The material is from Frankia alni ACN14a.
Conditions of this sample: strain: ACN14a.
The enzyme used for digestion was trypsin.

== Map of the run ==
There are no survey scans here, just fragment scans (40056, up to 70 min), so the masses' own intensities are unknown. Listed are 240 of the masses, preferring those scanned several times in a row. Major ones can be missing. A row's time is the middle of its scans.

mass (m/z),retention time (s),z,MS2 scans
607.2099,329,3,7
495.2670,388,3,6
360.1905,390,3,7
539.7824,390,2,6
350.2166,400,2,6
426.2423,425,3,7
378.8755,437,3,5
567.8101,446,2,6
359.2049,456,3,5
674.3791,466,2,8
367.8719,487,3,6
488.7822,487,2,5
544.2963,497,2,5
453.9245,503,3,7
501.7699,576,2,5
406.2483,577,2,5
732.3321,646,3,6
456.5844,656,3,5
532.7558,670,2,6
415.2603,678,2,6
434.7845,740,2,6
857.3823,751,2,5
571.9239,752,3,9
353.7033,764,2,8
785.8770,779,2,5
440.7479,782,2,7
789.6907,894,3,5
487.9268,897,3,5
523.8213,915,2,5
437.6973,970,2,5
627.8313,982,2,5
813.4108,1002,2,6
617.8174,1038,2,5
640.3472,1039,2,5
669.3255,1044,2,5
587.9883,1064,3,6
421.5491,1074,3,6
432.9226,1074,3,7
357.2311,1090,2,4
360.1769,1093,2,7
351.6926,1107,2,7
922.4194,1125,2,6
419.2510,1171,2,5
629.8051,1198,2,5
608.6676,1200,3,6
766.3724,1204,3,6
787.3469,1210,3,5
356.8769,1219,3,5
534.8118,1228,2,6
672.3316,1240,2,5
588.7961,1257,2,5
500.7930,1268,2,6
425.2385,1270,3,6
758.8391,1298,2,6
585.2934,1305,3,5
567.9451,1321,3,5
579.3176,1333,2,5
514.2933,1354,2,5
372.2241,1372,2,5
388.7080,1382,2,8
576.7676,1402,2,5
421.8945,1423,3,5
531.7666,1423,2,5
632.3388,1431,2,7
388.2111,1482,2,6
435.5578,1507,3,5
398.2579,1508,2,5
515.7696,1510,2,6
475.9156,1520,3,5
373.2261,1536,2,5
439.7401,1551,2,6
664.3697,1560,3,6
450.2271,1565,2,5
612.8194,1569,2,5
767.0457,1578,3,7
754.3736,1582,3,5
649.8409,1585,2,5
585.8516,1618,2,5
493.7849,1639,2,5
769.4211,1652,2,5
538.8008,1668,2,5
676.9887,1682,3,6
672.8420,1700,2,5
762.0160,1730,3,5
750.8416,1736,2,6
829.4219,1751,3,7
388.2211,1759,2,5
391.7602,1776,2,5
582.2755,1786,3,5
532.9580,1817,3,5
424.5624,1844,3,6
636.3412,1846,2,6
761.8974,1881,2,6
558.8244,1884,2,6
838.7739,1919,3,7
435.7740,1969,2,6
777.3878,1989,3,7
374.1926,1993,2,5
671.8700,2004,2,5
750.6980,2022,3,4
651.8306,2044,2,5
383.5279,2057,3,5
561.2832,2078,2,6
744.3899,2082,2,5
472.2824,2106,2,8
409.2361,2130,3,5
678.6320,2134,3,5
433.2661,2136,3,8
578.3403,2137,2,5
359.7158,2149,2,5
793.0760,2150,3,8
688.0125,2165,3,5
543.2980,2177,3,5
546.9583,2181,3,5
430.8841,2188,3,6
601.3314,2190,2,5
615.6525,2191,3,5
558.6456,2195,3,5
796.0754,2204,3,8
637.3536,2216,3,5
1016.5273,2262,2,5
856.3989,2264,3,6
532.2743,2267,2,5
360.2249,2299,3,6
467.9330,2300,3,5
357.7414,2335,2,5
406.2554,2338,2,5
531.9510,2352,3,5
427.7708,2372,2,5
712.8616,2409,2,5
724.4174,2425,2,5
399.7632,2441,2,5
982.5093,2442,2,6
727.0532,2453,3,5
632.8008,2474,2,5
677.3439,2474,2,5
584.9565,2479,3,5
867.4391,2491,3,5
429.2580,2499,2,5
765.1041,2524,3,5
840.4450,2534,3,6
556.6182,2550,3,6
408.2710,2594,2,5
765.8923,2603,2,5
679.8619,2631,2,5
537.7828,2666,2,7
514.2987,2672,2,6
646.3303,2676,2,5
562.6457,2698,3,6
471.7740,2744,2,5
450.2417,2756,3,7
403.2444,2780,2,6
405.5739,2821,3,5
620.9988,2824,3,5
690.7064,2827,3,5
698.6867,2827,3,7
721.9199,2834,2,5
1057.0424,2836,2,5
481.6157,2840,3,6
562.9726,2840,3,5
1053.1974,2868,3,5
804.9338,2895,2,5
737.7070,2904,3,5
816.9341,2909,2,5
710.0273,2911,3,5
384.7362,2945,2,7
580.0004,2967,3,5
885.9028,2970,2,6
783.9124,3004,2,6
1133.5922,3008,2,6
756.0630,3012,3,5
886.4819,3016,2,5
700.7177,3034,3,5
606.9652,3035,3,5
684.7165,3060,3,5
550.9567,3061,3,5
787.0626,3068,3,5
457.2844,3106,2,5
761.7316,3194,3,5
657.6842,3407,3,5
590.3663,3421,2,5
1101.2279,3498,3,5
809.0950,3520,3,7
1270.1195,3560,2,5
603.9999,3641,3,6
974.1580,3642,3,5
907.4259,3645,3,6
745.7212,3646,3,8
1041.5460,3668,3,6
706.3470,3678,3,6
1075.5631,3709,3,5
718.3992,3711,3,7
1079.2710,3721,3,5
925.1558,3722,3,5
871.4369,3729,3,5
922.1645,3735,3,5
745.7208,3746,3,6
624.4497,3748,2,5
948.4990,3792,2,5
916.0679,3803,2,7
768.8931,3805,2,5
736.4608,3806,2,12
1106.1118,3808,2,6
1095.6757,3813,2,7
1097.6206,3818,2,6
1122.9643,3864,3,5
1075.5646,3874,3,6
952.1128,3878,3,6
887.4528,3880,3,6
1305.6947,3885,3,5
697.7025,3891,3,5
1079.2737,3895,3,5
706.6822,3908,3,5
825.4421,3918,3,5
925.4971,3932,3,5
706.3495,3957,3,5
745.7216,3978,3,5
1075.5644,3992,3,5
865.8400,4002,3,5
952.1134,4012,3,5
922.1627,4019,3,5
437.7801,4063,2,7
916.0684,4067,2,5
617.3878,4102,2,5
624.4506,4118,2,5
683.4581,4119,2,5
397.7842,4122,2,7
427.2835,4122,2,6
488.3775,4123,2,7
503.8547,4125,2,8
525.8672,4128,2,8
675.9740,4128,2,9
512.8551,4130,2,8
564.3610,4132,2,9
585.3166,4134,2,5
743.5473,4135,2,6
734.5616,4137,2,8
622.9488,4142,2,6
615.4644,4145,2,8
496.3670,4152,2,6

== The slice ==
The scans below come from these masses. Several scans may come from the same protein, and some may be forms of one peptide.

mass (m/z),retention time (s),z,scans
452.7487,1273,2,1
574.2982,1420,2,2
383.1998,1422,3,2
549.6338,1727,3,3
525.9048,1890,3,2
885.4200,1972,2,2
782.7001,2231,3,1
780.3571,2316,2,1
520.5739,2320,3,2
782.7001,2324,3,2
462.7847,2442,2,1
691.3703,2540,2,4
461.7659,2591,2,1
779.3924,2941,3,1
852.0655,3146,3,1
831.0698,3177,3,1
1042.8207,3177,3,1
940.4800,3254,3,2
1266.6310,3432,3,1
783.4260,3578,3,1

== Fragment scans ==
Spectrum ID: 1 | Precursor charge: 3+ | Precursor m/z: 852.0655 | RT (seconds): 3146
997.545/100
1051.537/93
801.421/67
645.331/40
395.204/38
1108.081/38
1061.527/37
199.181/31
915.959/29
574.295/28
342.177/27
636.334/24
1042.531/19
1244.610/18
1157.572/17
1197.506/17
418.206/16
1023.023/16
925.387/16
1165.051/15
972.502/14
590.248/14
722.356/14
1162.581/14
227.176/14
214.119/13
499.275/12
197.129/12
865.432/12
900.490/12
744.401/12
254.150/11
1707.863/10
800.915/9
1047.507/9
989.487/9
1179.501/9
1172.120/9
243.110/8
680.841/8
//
Ranking:
1) NPYGYC(cam)GLGGTGLSC(cam)PVGVAGVGADR (confidence 90%)
Source protein: Peptide methionine sulfoxide reductase MsrA (msrA, Q0RCK0)
Annotation: GVG internal 214.119, PVG internal 254.150, y4+ 418.206, y11++ 499.275, y6+ 574.295, y7+ 645.331, y8+ 744.401, y9+ 801.421, y10+ 900.490, b8+ 925.387, y11+ 997.545, y12+ 1157.572, b12+ 1197.506, y13+ 1244.610

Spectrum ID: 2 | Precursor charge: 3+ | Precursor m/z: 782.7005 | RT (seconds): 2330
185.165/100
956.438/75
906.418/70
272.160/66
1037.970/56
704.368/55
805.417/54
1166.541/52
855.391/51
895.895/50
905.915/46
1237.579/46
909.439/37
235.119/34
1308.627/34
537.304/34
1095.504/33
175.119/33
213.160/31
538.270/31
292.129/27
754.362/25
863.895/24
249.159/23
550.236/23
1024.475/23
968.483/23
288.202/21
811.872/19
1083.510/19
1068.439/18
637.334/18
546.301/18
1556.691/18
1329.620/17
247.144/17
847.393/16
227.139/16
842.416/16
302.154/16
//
Ranking:
1) SAIYTTSDAQAAAADASRDGFEK (confidence 99%)
Source protein: Peptide methionine sulfoxide reductase MsrA (msrA, Q0RCK0)
Annotation: b3+ 272.160, y15++ 754.362, y16++ 811.872, y17++ 855.391, y18++ 905.915, y18++ isotope 906.418, y8+ 909.439, y19++ 956.438, y9+ 1024.475, y20++ 1037.970, y10+ 1095.504, y11+ 1166.541, y12+ 1237.579, y13+ 1308.627

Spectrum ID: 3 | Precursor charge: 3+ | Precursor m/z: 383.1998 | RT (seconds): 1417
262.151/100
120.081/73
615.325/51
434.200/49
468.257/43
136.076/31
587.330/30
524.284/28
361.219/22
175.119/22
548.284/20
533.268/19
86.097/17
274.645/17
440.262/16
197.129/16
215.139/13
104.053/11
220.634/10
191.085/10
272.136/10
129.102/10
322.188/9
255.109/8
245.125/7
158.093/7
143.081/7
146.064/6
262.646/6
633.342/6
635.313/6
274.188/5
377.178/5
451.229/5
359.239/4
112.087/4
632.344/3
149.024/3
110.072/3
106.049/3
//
Ranking:
1) DRPVFVGDSR (confidence 99%)
Source protein: Peptide methionine sulfoxide reductase MsrA (msrA, Q0RCK0)
Annotation: imm. R-NH3 112.087, imm. F 120.081, y1-NH3+ 158.093, y1+ 175.119, PV internal 197.129, y2-NH3+ 245.125, b2-NH3+ 255.109, y2+ 262.151, b2+ 272.136, y3+ 377.178, y4+ 434.200, a4+ 440.262, b4-NH3+ 451.229, b4+ 468.257, y5+ 533.268, a5+ 587.330, b5+ 615.325

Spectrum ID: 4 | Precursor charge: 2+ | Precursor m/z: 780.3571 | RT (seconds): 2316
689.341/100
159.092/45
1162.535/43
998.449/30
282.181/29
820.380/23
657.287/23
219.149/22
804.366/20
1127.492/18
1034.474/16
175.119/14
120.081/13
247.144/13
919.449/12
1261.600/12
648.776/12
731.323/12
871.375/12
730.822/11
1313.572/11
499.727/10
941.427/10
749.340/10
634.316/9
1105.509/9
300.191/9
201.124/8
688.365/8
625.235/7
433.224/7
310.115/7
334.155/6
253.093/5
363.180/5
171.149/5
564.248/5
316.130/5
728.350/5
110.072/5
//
Ranking:
1) VFWEGHDPTQGMR (confidence 99%)
Source protein: Peptide methionine sulfoxide reductase MsrA (msrA, Q0RCK0)
Annotation: imm. H 110.072, imm. F 120.081, imm. W 159.092, y1+ 175.119, a2+ 219.149, b2+ 247.144, HD internal 253.093, GHD internal 310.115, WE internal 316.130, FW internal 334.155, y3+ 363.180, b3+ 433.224, y9++ 499.727, y10++ 564.248, y11-NH3++ 648.776, y11++ 657.287, y6+ 689.341, y12++ 730.822, y12++ isotope 731.323, y7+ 804.366, b7+ 871.375, y8+ 941.427, y9+ 998.449, y10+ 1127.492, y11+ 1313.572

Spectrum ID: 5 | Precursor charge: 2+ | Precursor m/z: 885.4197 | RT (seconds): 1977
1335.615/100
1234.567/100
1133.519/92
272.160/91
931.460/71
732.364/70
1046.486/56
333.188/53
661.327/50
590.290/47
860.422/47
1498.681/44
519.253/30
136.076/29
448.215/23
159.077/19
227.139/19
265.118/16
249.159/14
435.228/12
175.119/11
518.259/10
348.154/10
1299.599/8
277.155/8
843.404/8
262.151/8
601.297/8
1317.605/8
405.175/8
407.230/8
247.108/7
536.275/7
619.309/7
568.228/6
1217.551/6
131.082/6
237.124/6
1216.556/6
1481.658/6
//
Compared with scan 2, the neutral mass is about 576.25 Da lighter. Shared peaks include that scan's b3+. Moved by the same mass: scan 2's y8+ to 333.188 (y3+ here), y9+ to 448.215 (y4+ here), y10+ to 519.253 (y5+ here), y11+ to 590.290 (y6+ here), y12+ to 661.327 (y7+ here).
Ranking:
1) SAIYTTSDAQAAAADASR (confidence 99%)
Source protein: Peptide methionine sulfoxide reductase MsrA (msrA, Q0RCK0)
Annotation: a2+ 131.082, imm. Y 136.076, b2+ 159.077, y1+ 175.119, YT-CO internal 237.124, YT-H2O internal 247.108, IY-CO internal 249.159, y2+ 262.151, YT internal 265.118, b3+ 272.160, IY internal 277.155, y3+ 333.188, a4+ 407.230, b4+ 435.228, y4+ 448.215, b5-H2O+ 518.259, y5+ 519.253, b5+ 536.275, y6+ 590.290, b6-H2O+ 619.309, y7+ 661.327, y8+ 732.364, y9-NH3+ 843.404, y9+ 860.422, y10+ 931.460, y11+ 1046.486, y12+ 1133.519, y13-H2O+ 1216.556, y13-NH3+ 1217.551, y13+ 1234.567, y14-H2O+ 1317.605, y14+ 1335.615, y15-NH3+ 1481.658, y15+ 1498.681

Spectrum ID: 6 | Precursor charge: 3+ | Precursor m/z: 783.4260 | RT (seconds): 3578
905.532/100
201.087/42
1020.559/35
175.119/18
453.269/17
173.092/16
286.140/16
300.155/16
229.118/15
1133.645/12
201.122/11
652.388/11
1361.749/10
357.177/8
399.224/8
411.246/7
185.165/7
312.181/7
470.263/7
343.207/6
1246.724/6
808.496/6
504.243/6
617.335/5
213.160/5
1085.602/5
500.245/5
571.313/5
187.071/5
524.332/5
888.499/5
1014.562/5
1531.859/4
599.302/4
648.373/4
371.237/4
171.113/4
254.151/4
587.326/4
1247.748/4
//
Ranking:
1) AEVEGLFAGLDLIDPGVQIVHR (confidence 99%)
Source protein: Methyltransferase (FRAAL1391, Q0RQX3)
Annotation: GL internal 171.113, a2+ 173.092, y1+ 175.119, IV-CO internal 185.165, EG internal 187.071, b2+ 201.087, EV-CO internal 201.122, IV internal 213.160, EV internal 229.118, PGV internal 254.151, VEG internal 286.140, b3+ 300.155, y2+ 312.181, AGLD internal 357.177, VEGL internal 399.224, y3+ 411.246, y8++ 453.269, y4+ 524.332, a6+ 571.313, b6+ 599.302, y5+ 652.388, y8-NH3+ 888.499, y8+ 905.532, y9+ 1020.559, y10+ 1133.645, y11+ 1246.724, y12+ 1361.749, y14+ 1531.859

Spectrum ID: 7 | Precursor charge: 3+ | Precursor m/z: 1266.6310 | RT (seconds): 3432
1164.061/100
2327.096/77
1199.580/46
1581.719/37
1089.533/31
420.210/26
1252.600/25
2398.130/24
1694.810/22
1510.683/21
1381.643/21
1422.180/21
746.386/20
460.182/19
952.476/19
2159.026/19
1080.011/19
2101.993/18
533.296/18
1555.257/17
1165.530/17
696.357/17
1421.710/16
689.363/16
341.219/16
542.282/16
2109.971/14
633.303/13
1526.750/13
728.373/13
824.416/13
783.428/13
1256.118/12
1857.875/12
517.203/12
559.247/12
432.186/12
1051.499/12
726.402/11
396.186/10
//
Ranking:
1) VLQGAGYGPITTEIAPAGPFYLAEEYHQQYLSDAK (confidence 99%)
Source protein: Peptide methionine sulfoxide reductase MsrA (msrA, Q0RCK0)
Annotation: b3+ 341.219, y4+ 420.210, y5+ 533.296, PITTE internal 542.282, PAGPFY internal 633.303, b7+ 689.363, y6+ 696.357, b8-H2O+ 728.373, b8+ 746.386, y7+ 824.416, y8+ 952.476, y17++ 1051.499, y18++ 1080.011, y9+ 1089.533, y20++ 1164.061, y21++ 1199.580, y10+ 1252.600, y22++ 1256.118, y11+ 1381.643, y12+ 1510.683, y27++ 1526.750, y28++ 1555.257, y13+ 1581.719, y14+ 1694.810, y15+ 1857.875, y17+ 2101.993, y18+ 2159.026, y20+ 2327.096, y21+ 2398.130

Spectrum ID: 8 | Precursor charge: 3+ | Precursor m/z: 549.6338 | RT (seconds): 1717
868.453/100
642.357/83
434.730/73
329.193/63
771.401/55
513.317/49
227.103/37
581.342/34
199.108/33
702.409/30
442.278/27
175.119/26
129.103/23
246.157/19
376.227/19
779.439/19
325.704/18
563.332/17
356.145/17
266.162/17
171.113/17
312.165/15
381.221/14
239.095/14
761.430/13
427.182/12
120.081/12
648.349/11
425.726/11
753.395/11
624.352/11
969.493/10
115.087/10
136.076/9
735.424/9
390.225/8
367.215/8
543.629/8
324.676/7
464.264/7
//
Ranking:
1) HKTTLPTPEEALPGR (confidence 99%)
Source protein: Peptide methionine sulfoxide reductase MsrA (msrA, Q0RCK0)
Annotation: PT-CO internal 171.113, y1+ 175.119, PT internal 199.108, PE internal 227.103, b2+ 266.162, y3-NH3+ 312.165, y3+ 329.193, PEE internal 356.145, b7-H2O++ 381.221, b7++ 390.225, y8-H2O++ 425.726, PEEA internal 427.182, y8++ 434.730, y4+ 442.278, y5+ 513.317, prec-H2O+++ 543.629, b5-H2O+ 563.332, b5+ 581.342, y6-H2O+ 624.352, y6+ 642.357, y7-H2O+ 753.395, b7-H2O+ 761.430, y7+ 771.401, b7+ 779.439, y8+ 868.453, y9+ 969.493

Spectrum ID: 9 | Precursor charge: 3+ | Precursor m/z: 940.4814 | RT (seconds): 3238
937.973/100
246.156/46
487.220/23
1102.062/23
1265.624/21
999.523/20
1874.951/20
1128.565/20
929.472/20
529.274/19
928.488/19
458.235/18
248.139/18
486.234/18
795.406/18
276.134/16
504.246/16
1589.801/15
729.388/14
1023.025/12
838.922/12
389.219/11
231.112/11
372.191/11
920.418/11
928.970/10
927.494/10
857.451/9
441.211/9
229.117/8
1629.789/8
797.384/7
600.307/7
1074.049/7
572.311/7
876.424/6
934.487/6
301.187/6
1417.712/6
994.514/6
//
Ranking:
1) QFLDIGTGIPTSPNLHEAAQSIAPDAR (confidence 99%)
Source protein: Methyltransferase (FRAAL1391, Q0RQX3)
Annotation: LD internal 229.117, y2+ 246.156, a2+ 248.139, b2+ 276.134, b3-NH3+ 372.191, b3+ 389.219, y4-NH3+ 441.211, y4+ 458.235, b4-H2O+ 486.234, b4-NH3+ 487.220, b4+ 504.246, y5+ 529.274, b5-NH3+ 600.307, y7+ 729.388, y15++ 795.406, y16++ 838.922, y8+ 857.451, b9-H2O+ 927.494, y9+ 928.488, y18-H2O++ 928.970, y18-H2O++ isotope 929.472, prec-H2O+++ 934.487, y18++ 937.973, y19++ 994.514, y10+ 999.523, y20++ 1023.025, y22++ 1102.062, y11+ 1128.565, y12+ 1265.624, y15+ 1589.801, y18+ 1874.951

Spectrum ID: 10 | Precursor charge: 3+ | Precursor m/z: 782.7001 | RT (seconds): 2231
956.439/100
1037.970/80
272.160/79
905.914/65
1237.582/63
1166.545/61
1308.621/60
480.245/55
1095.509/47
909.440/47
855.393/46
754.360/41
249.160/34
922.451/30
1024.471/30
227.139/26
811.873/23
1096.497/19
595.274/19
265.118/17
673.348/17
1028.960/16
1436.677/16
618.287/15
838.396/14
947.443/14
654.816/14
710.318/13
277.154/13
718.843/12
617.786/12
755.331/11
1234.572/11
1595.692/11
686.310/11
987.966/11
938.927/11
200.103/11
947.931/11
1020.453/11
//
Same precursor as scan 2, but 2 min earlier. Recurring here: that scan's y12+, y13+, y15++, y16++, y17++, y18++, y19++ and y20++.
Ranking:
1) SAIYTTSDAQAAAADASRDGFEK (confidence 99%)
Source protein: Peptide methionine sulfoxide reductase MsrA (msrA, Q0RCK0)
Annotation: AQ internal 200.103, IY-CO internal 249.160, YT internal 265.118, b3+ 272.160, IY internal 277.154, y4+ 480.245, y5+ 595.274, y13++ 654.816, y14++ 718.843, y15++ 754.360, y16++ 811.873, y17++ 855.393, y18++ 905.914, y8+ 909.440, y19-NH3++ 947.931, y19++ 956.439, y9+ 1024.471, y20-H2O++ 1028.960, y20++ 1037.970, y10+ 1095.509, y11+ 1166.545, y12+ 1237.582, y13+ 1308.621, y14+ 1436.677

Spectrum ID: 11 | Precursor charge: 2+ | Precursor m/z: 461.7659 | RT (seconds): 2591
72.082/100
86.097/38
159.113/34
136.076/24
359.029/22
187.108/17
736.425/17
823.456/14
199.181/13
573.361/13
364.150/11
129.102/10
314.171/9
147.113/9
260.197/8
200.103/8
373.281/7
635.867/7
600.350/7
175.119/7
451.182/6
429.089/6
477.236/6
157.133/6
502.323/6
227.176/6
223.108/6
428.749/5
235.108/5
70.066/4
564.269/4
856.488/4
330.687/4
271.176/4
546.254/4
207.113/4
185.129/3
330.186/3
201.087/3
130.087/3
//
Ranking:
1) VSYAELLK (confidence 99%)
Source protein: Peptide methionine sulfoxide reductase MsrA (msrA, Q0RCK0)
Annotation: imm. V 72.082, imm. L/I 86.097, y1-H2O+ 129.102, y1-NH3+ 130.087, imm. Y 136.076, y1+ 147.113, a2+ 159.113, b2+ 187.108, LL-CO internal 199.181, AE internal 201.087, YA-CO internal 207.113, LL internal 227.176, YA internal 235.108, y2+ 260.197, AEL internal 314.171, YAE internal 364.150, y3+ 373.281, SYAE internal 451.182, YAEL internal 477.236, y4+ 502.323, y5+ 573.361, y6+ 736.425, y7+ 823.456

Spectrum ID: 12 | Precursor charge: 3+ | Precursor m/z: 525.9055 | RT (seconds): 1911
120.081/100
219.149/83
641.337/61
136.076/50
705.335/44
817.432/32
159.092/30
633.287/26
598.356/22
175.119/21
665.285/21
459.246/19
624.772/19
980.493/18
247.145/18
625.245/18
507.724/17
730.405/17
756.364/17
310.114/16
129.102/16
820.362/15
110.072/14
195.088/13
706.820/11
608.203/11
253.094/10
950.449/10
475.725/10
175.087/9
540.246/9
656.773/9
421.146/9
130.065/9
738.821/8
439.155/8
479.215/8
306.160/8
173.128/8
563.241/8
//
Relative to scan 4, the neutral mass is about 16.00 Da heavier. The peaks in common include that scan's b2+ and y1+. Moved by the same mass, divided by the ion's charge: that scan's y6+ to 705.335, y7+ to 820.362, y9++ to 507.724, y11++ to 665.285, y12++ to 738.821.
Ranking:
1) VFWEGHDPTQGM(ox)R (confidence 99%)
Source protein: Peptide methionine sulfoxide reductase MsrA (msrA, Q0RCK0)
Annotation: imm. H 110.072, imm. F 120.081, imm. W 159.092, y1+ 175.119, GH internal 195.088, a2+ 219.149, b2+ 247.145, HD internal 253.094, GHD internal 310.114, EGHD internal 439.155, y9-CH4SO++ 475.725, y8++ 479.215, y9++ 507.724, y10-H2O++ 563.241, y11-CH4SO++ 633.287, y6-CH4SO+ 641.337, y11-NH3++ 656.773, y11++ 665.285, y6+ 705.335, y12-CH4SO++ 706.820, y12++ 738.821, y7-CH4SO+ 756.364, y7+ 820.362, y9-CH4SO+ 950.449
Looks chimeric with: KTGTPLYSGTIFHR [z=3] - y3+ 459.246, b6+ 598.356, y6+ 730.405, y7+ 817.432, y8+ 980.493

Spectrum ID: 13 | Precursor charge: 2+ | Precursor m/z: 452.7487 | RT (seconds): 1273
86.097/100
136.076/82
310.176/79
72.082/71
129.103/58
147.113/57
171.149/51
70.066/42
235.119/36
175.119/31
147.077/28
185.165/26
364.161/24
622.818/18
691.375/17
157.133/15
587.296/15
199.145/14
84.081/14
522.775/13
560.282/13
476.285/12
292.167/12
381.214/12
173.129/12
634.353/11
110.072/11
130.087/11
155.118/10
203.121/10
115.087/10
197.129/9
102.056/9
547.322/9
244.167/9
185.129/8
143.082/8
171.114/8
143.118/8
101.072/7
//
Ranking: unassigned

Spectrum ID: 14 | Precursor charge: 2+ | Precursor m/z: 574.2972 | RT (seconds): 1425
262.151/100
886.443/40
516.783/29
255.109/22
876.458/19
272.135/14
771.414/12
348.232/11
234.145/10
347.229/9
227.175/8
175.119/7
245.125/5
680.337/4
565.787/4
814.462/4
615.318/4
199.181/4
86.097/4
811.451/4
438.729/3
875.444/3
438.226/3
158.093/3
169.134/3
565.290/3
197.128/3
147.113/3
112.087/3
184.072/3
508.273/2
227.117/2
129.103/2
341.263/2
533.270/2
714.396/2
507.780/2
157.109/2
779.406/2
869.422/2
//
The same neutral mass as scan 3, in a different charge state and at about the same time. Shared peaks include scan 3's b2+, y1+, y2+ and y5+.
Ranking:
1) DRPVFVGDSR (confidence 99%)
Source protein: Peptide methionine sulfoxide reductase MsrA (msrA, Q0RCK0)
Annotation: imm. R-NH3 112.087, y1-H2O+ 157.109, y1-NH3+ 158.093, PV-CO internal 169.134, y1+ 175.119, PV internal 197.128, y2-NH3+ 245.125, b2-NH3+ 255.109, y2+ 262.151, b2+ 272.135, y8++ 438.729, y9-H2O++ 507.780, y9-NH3++ 508.273, y9++ 516.783, y5+ 533.270, prec-H2O++ 565.290, prec-NH3++ 565.787, PVFVGD internal 615.318, y6+ 680.337, b6+ 714.396, b7+ 771.414, y7+ 779.406, b8-NH3+ 869.422, y8+ 876.458, b8+ 886.443

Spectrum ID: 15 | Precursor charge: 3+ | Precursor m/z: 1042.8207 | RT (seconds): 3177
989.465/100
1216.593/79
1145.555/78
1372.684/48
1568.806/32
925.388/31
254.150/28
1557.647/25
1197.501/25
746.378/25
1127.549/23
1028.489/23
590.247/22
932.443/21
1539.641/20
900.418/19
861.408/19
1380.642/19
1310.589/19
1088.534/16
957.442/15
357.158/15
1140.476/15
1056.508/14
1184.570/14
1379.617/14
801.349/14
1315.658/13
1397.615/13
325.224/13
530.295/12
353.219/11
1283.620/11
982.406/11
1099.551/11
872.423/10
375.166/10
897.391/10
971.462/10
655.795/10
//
Ranking:
1) NPYGYC(cam)GLGGTGLSC(cam)PVGVAGVGADREGSAGVA with an M+1 precursor (confidence 99%)
Source protein: Peptide methionine sulfoxide reductase MsrA (msrA, Q0RCK0)
Annotation: PVG internal 254.150, PVGV internal 353.219, b3-H2O+ 357.158, b3+ 375.166, y8+ 746.378, y9+ 861.408, a8+ 897.391, b8+ 925.388, y10+ 932.443, y11-H2O+ 971.462, b9+ 982.406, y11+ 989.465, y12+ 1088.534, y13-H2O+ 1127.549, b11+ 1140.476, y13+ 1145.555, b12+ 1197.501, y14+ 1216.593, b13+ 1310.589, y15+ 1315.658, y16+ 1372.684, b14-H2O+ 1379.617, b14+ 1397.615, b15-H2O+ 1539.641, b15+ 1557.647, y18+ 1568.806

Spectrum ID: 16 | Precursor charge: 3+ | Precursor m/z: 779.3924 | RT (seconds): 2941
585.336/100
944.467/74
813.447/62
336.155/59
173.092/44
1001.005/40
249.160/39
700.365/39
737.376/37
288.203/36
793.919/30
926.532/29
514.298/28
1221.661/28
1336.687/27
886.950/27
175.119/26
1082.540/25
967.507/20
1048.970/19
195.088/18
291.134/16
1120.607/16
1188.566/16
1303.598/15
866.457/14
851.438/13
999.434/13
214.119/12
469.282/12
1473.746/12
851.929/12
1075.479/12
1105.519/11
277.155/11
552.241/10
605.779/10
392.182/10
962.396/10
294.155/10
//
Ranking:
1) TAYIDADLHDTGHILDAPELR (confidence 99%)
Source protein: Methyltransferase (FRAAL1391, Q0RQX3)
Annotation: b2+ 173.092, y1+ 175.119, GH internal 195.088, YI-CO internal 249.160, YI internal 277.155, y2+ 288.203, b3+ 336.155, YID internal 392.182, y4+ 514.298, y5+ 585.336, y6+ 700.365, y13++ 737.376, y14++ 793.919, y7+ 813.447, y15++ 851.438, y16++ 886.950, y8+ 926.532, y17++ 944.467, y18++ 1001.005, y19++ 1082.540, y10+ 1120.607, y11+ 1221.661, y12+ 1336.687, y13+ 1473.746

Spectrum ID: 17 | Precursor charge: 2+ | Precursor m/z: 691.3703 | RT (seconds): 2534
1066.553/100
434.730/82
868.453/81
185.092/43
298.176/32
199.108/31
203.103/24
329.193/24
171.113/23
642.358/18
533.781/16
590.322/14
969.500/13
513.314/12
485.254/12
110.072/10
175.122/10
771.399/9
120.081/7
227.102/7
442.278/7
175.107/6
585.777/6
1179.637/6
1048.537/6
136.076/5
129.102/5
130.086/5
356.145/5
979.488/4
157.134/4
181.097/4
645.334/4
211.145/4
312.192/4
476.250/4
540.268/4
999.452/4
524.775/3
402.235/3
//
Relative to scan 8, this peptide measures about 265.15 Da lighter. Shared peaks include that scan's y3+, y4+, y5+, y6+, y7+, y8+, y8++ and y9+.
Ranking:
1) TTLPTPEEALPGR (confidence 99%)
Source protein: Peptide methionine sulfoxide reductase MsrA (msrA, Q0RCK0)
Annotation: PT-CO internal 171.113, a2+ 175.107, PT-H2O internal 181.097, b2-H2O+ 185.092, PT internal 199.108, b2+ 203.103, LP internal 211.145, PE internal 227.102, b3-H2O+ 298.176, TLP internal 312.192, y3+ 329.193, PEE internal 356.145, y8++ 434.730, y4+ 442.278, y9-H2O++ 476.250, y9++ 485.254, y5+ 513.314, y10-H2O++ 524.775, y10++ 533.781, PEEAL internal 540.268, y11++ 590.322, y6+ 642.358, y7+ 771.399, y8+ 868.453, y9+ 969.500, y10-H2O+ 1048.537, y10+ 1066.553, y11+ 1179.637

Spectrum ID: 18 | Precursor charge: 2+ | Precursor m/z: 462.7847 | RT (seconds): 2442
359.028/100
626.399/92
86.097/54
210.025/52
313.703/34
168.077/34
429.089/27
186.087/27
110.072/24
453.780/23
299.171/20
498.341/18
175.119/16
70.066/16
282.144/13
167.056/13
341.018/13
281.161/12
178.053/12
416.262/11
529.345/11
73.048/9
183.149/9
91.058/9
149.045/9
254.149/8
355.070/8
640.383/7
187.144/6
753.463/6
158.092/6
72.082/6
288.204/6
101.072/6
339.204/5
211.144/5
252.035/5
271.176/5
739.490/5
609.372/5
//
Ranking:
1) QGIPLQLR (confidence 99%)
Source protein: Methyltransferase (FRAAL1391, Q0RQX3)
Annotation: imm. P 70.066, imm. L/I 86.097, a1+ 101.072, a2+ 158.092, b2-H2O+ 168.077, y1+ 175.119, IP-CO internal 183.149, b2+ 186.087, IP internal 211.144, a3+ 271.176, b3-H2O+ 281.161, b3-NH3+ 282.144, y2+ 288.204, b3+ 299.171, y5++ 313.703, PLQ internal 339.204, y3+ 416.262, prec-H2O++ 453.780, y4+ 529.345, y5-NH3+ 609.372, y5+ 626.399, y6+ 739.490

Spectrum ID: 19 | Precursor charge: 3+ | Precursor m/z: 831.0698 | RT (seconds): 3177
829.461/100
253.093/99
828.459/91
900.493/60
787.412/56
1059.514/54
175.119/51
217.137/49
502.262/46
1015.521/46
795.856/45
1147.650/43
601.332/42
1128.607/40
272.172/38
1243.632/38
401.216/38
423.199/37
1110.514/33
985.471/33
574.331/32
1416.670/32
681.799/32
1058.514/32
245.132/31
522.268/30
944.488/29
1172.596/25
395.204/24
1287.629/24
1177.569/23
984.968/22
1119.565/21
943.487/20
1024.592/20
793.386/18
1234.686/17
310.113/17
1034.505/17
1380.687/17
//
Ranking: none found

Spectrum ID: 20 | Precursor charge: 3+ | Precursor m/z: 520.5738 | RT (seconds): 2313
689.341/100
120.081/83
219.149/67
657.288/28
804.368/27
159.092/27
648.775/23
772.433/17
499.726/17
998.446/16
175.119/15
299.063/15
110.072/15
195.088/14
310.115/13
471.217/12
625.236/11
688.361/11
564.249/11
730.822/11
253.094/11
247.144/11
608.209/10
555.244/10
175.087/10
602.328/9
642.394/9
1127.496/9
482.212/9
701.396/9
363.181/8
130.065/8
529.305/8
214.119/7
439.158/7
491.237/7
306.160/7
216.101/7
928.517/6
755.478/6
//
The same neutral mass as scan 4, at another charge and at about the same time. The peaks in common include that scan's y6+, y7+, y9+, y9++, y10+, y10++, y11++ and y12++.
Ranking:
1) VFWEGHDPTQGMR (confidence 99%)
Source protein: Peptide methionine sulfoxide reductase MsrA (msrA, Q0RCK0)
Annotation: imm. H 110.072, imm. F 120.081, imm. W 159.092, y1+ 175.119, GH internal 195.088, a2+ 219.149, b2+ 247.144, HD internal 253.094, y2+ 306.160, GHD internal 310.115, y3+ 363.181, EGHD internal 439.158, y8++ 471.217, y4+ 491.237, y9++ 499.726, y10-H2O++ 555.244, y10++ 564.249, y11-NH3++ 648.775, y11++ 657.288, y6+ 689.341, y12++ 730.822, y7+ 804.368, y9+ 998.446, y10+ 1127.496

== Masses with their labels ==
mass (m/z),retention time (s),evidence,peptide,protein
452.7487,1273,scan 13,unassigned,-
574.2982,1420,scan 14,DRPVFVGDSR,msrA
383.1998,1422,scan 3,DRPVFVGDSR,msrA
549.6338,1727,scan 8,HKTTLPTPEEALPGR,msrA
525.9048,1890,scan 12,VFWEGHDPTQGM(ox)R,msrA
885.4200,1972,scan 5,SAIYTTSDAQAAAADASR,msrA
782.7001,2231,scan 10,SAIYTTSDAQAAAADASRDGFEK,msrA
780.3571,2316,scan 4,VFWEGHDPTQGMR,msrA
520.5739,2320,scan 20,VFWEGHDPTQGMR,msrA
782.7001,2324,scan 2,SAIYTTSDAQAAAADASRDGFEK,msrA
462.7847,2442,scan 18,QGIPLQLR,Methyltransferase (Q0RQX3)
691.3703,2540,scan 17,TTLPTPEEALPGR,msrA
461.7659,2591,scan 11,VSYAELLK,msrA
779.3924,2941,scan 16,TAYIDADLHDTGHILDAPELR,Methyltransferase (Q0RQX3)
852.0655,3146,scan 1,NPYGYC(cam)GLGGTGLSC(cam)PVGVAGVGADR,msrA
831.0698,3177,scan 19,unassigned,-
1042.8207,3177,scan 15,NPYGYC(cam)GLGGTGLSC(cam)PVGVAGVGADREGSAGVA with an M+1 precursor,msrA
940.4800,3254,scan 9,QFLDIGTGIPTSPNLHEAAQSIAPDAR,Methyltransferase (Q0RQX3)
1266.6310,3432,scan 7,VLQGAGYGPITTEIAPAGPFYLAEEYHQQYLSDAK,msrA
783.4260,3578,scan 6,AEVEGLFAGLDLIDPGVQIVHR,Methyltransferase (Q0RQX3)

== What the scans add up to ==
- Scans 1, 2, 3, 4, 5, 7, 8, 10, 11, 12, 14, 15, 17 and 20: 10 peptides of Peptide methionine sulfoxide reductase MsrA (msrA, Q0RCK0). These scans cover residues 9-33, 112-132 and 143-233 of its 233 residues.
- Scans 6, 9, 16 and 18: 4 peptides of Methyltransferase (FRAAL1391, Q0RQX3). These scans cover residues 55-81, 107-127, 194-201 and 204-225 of its 250 residues.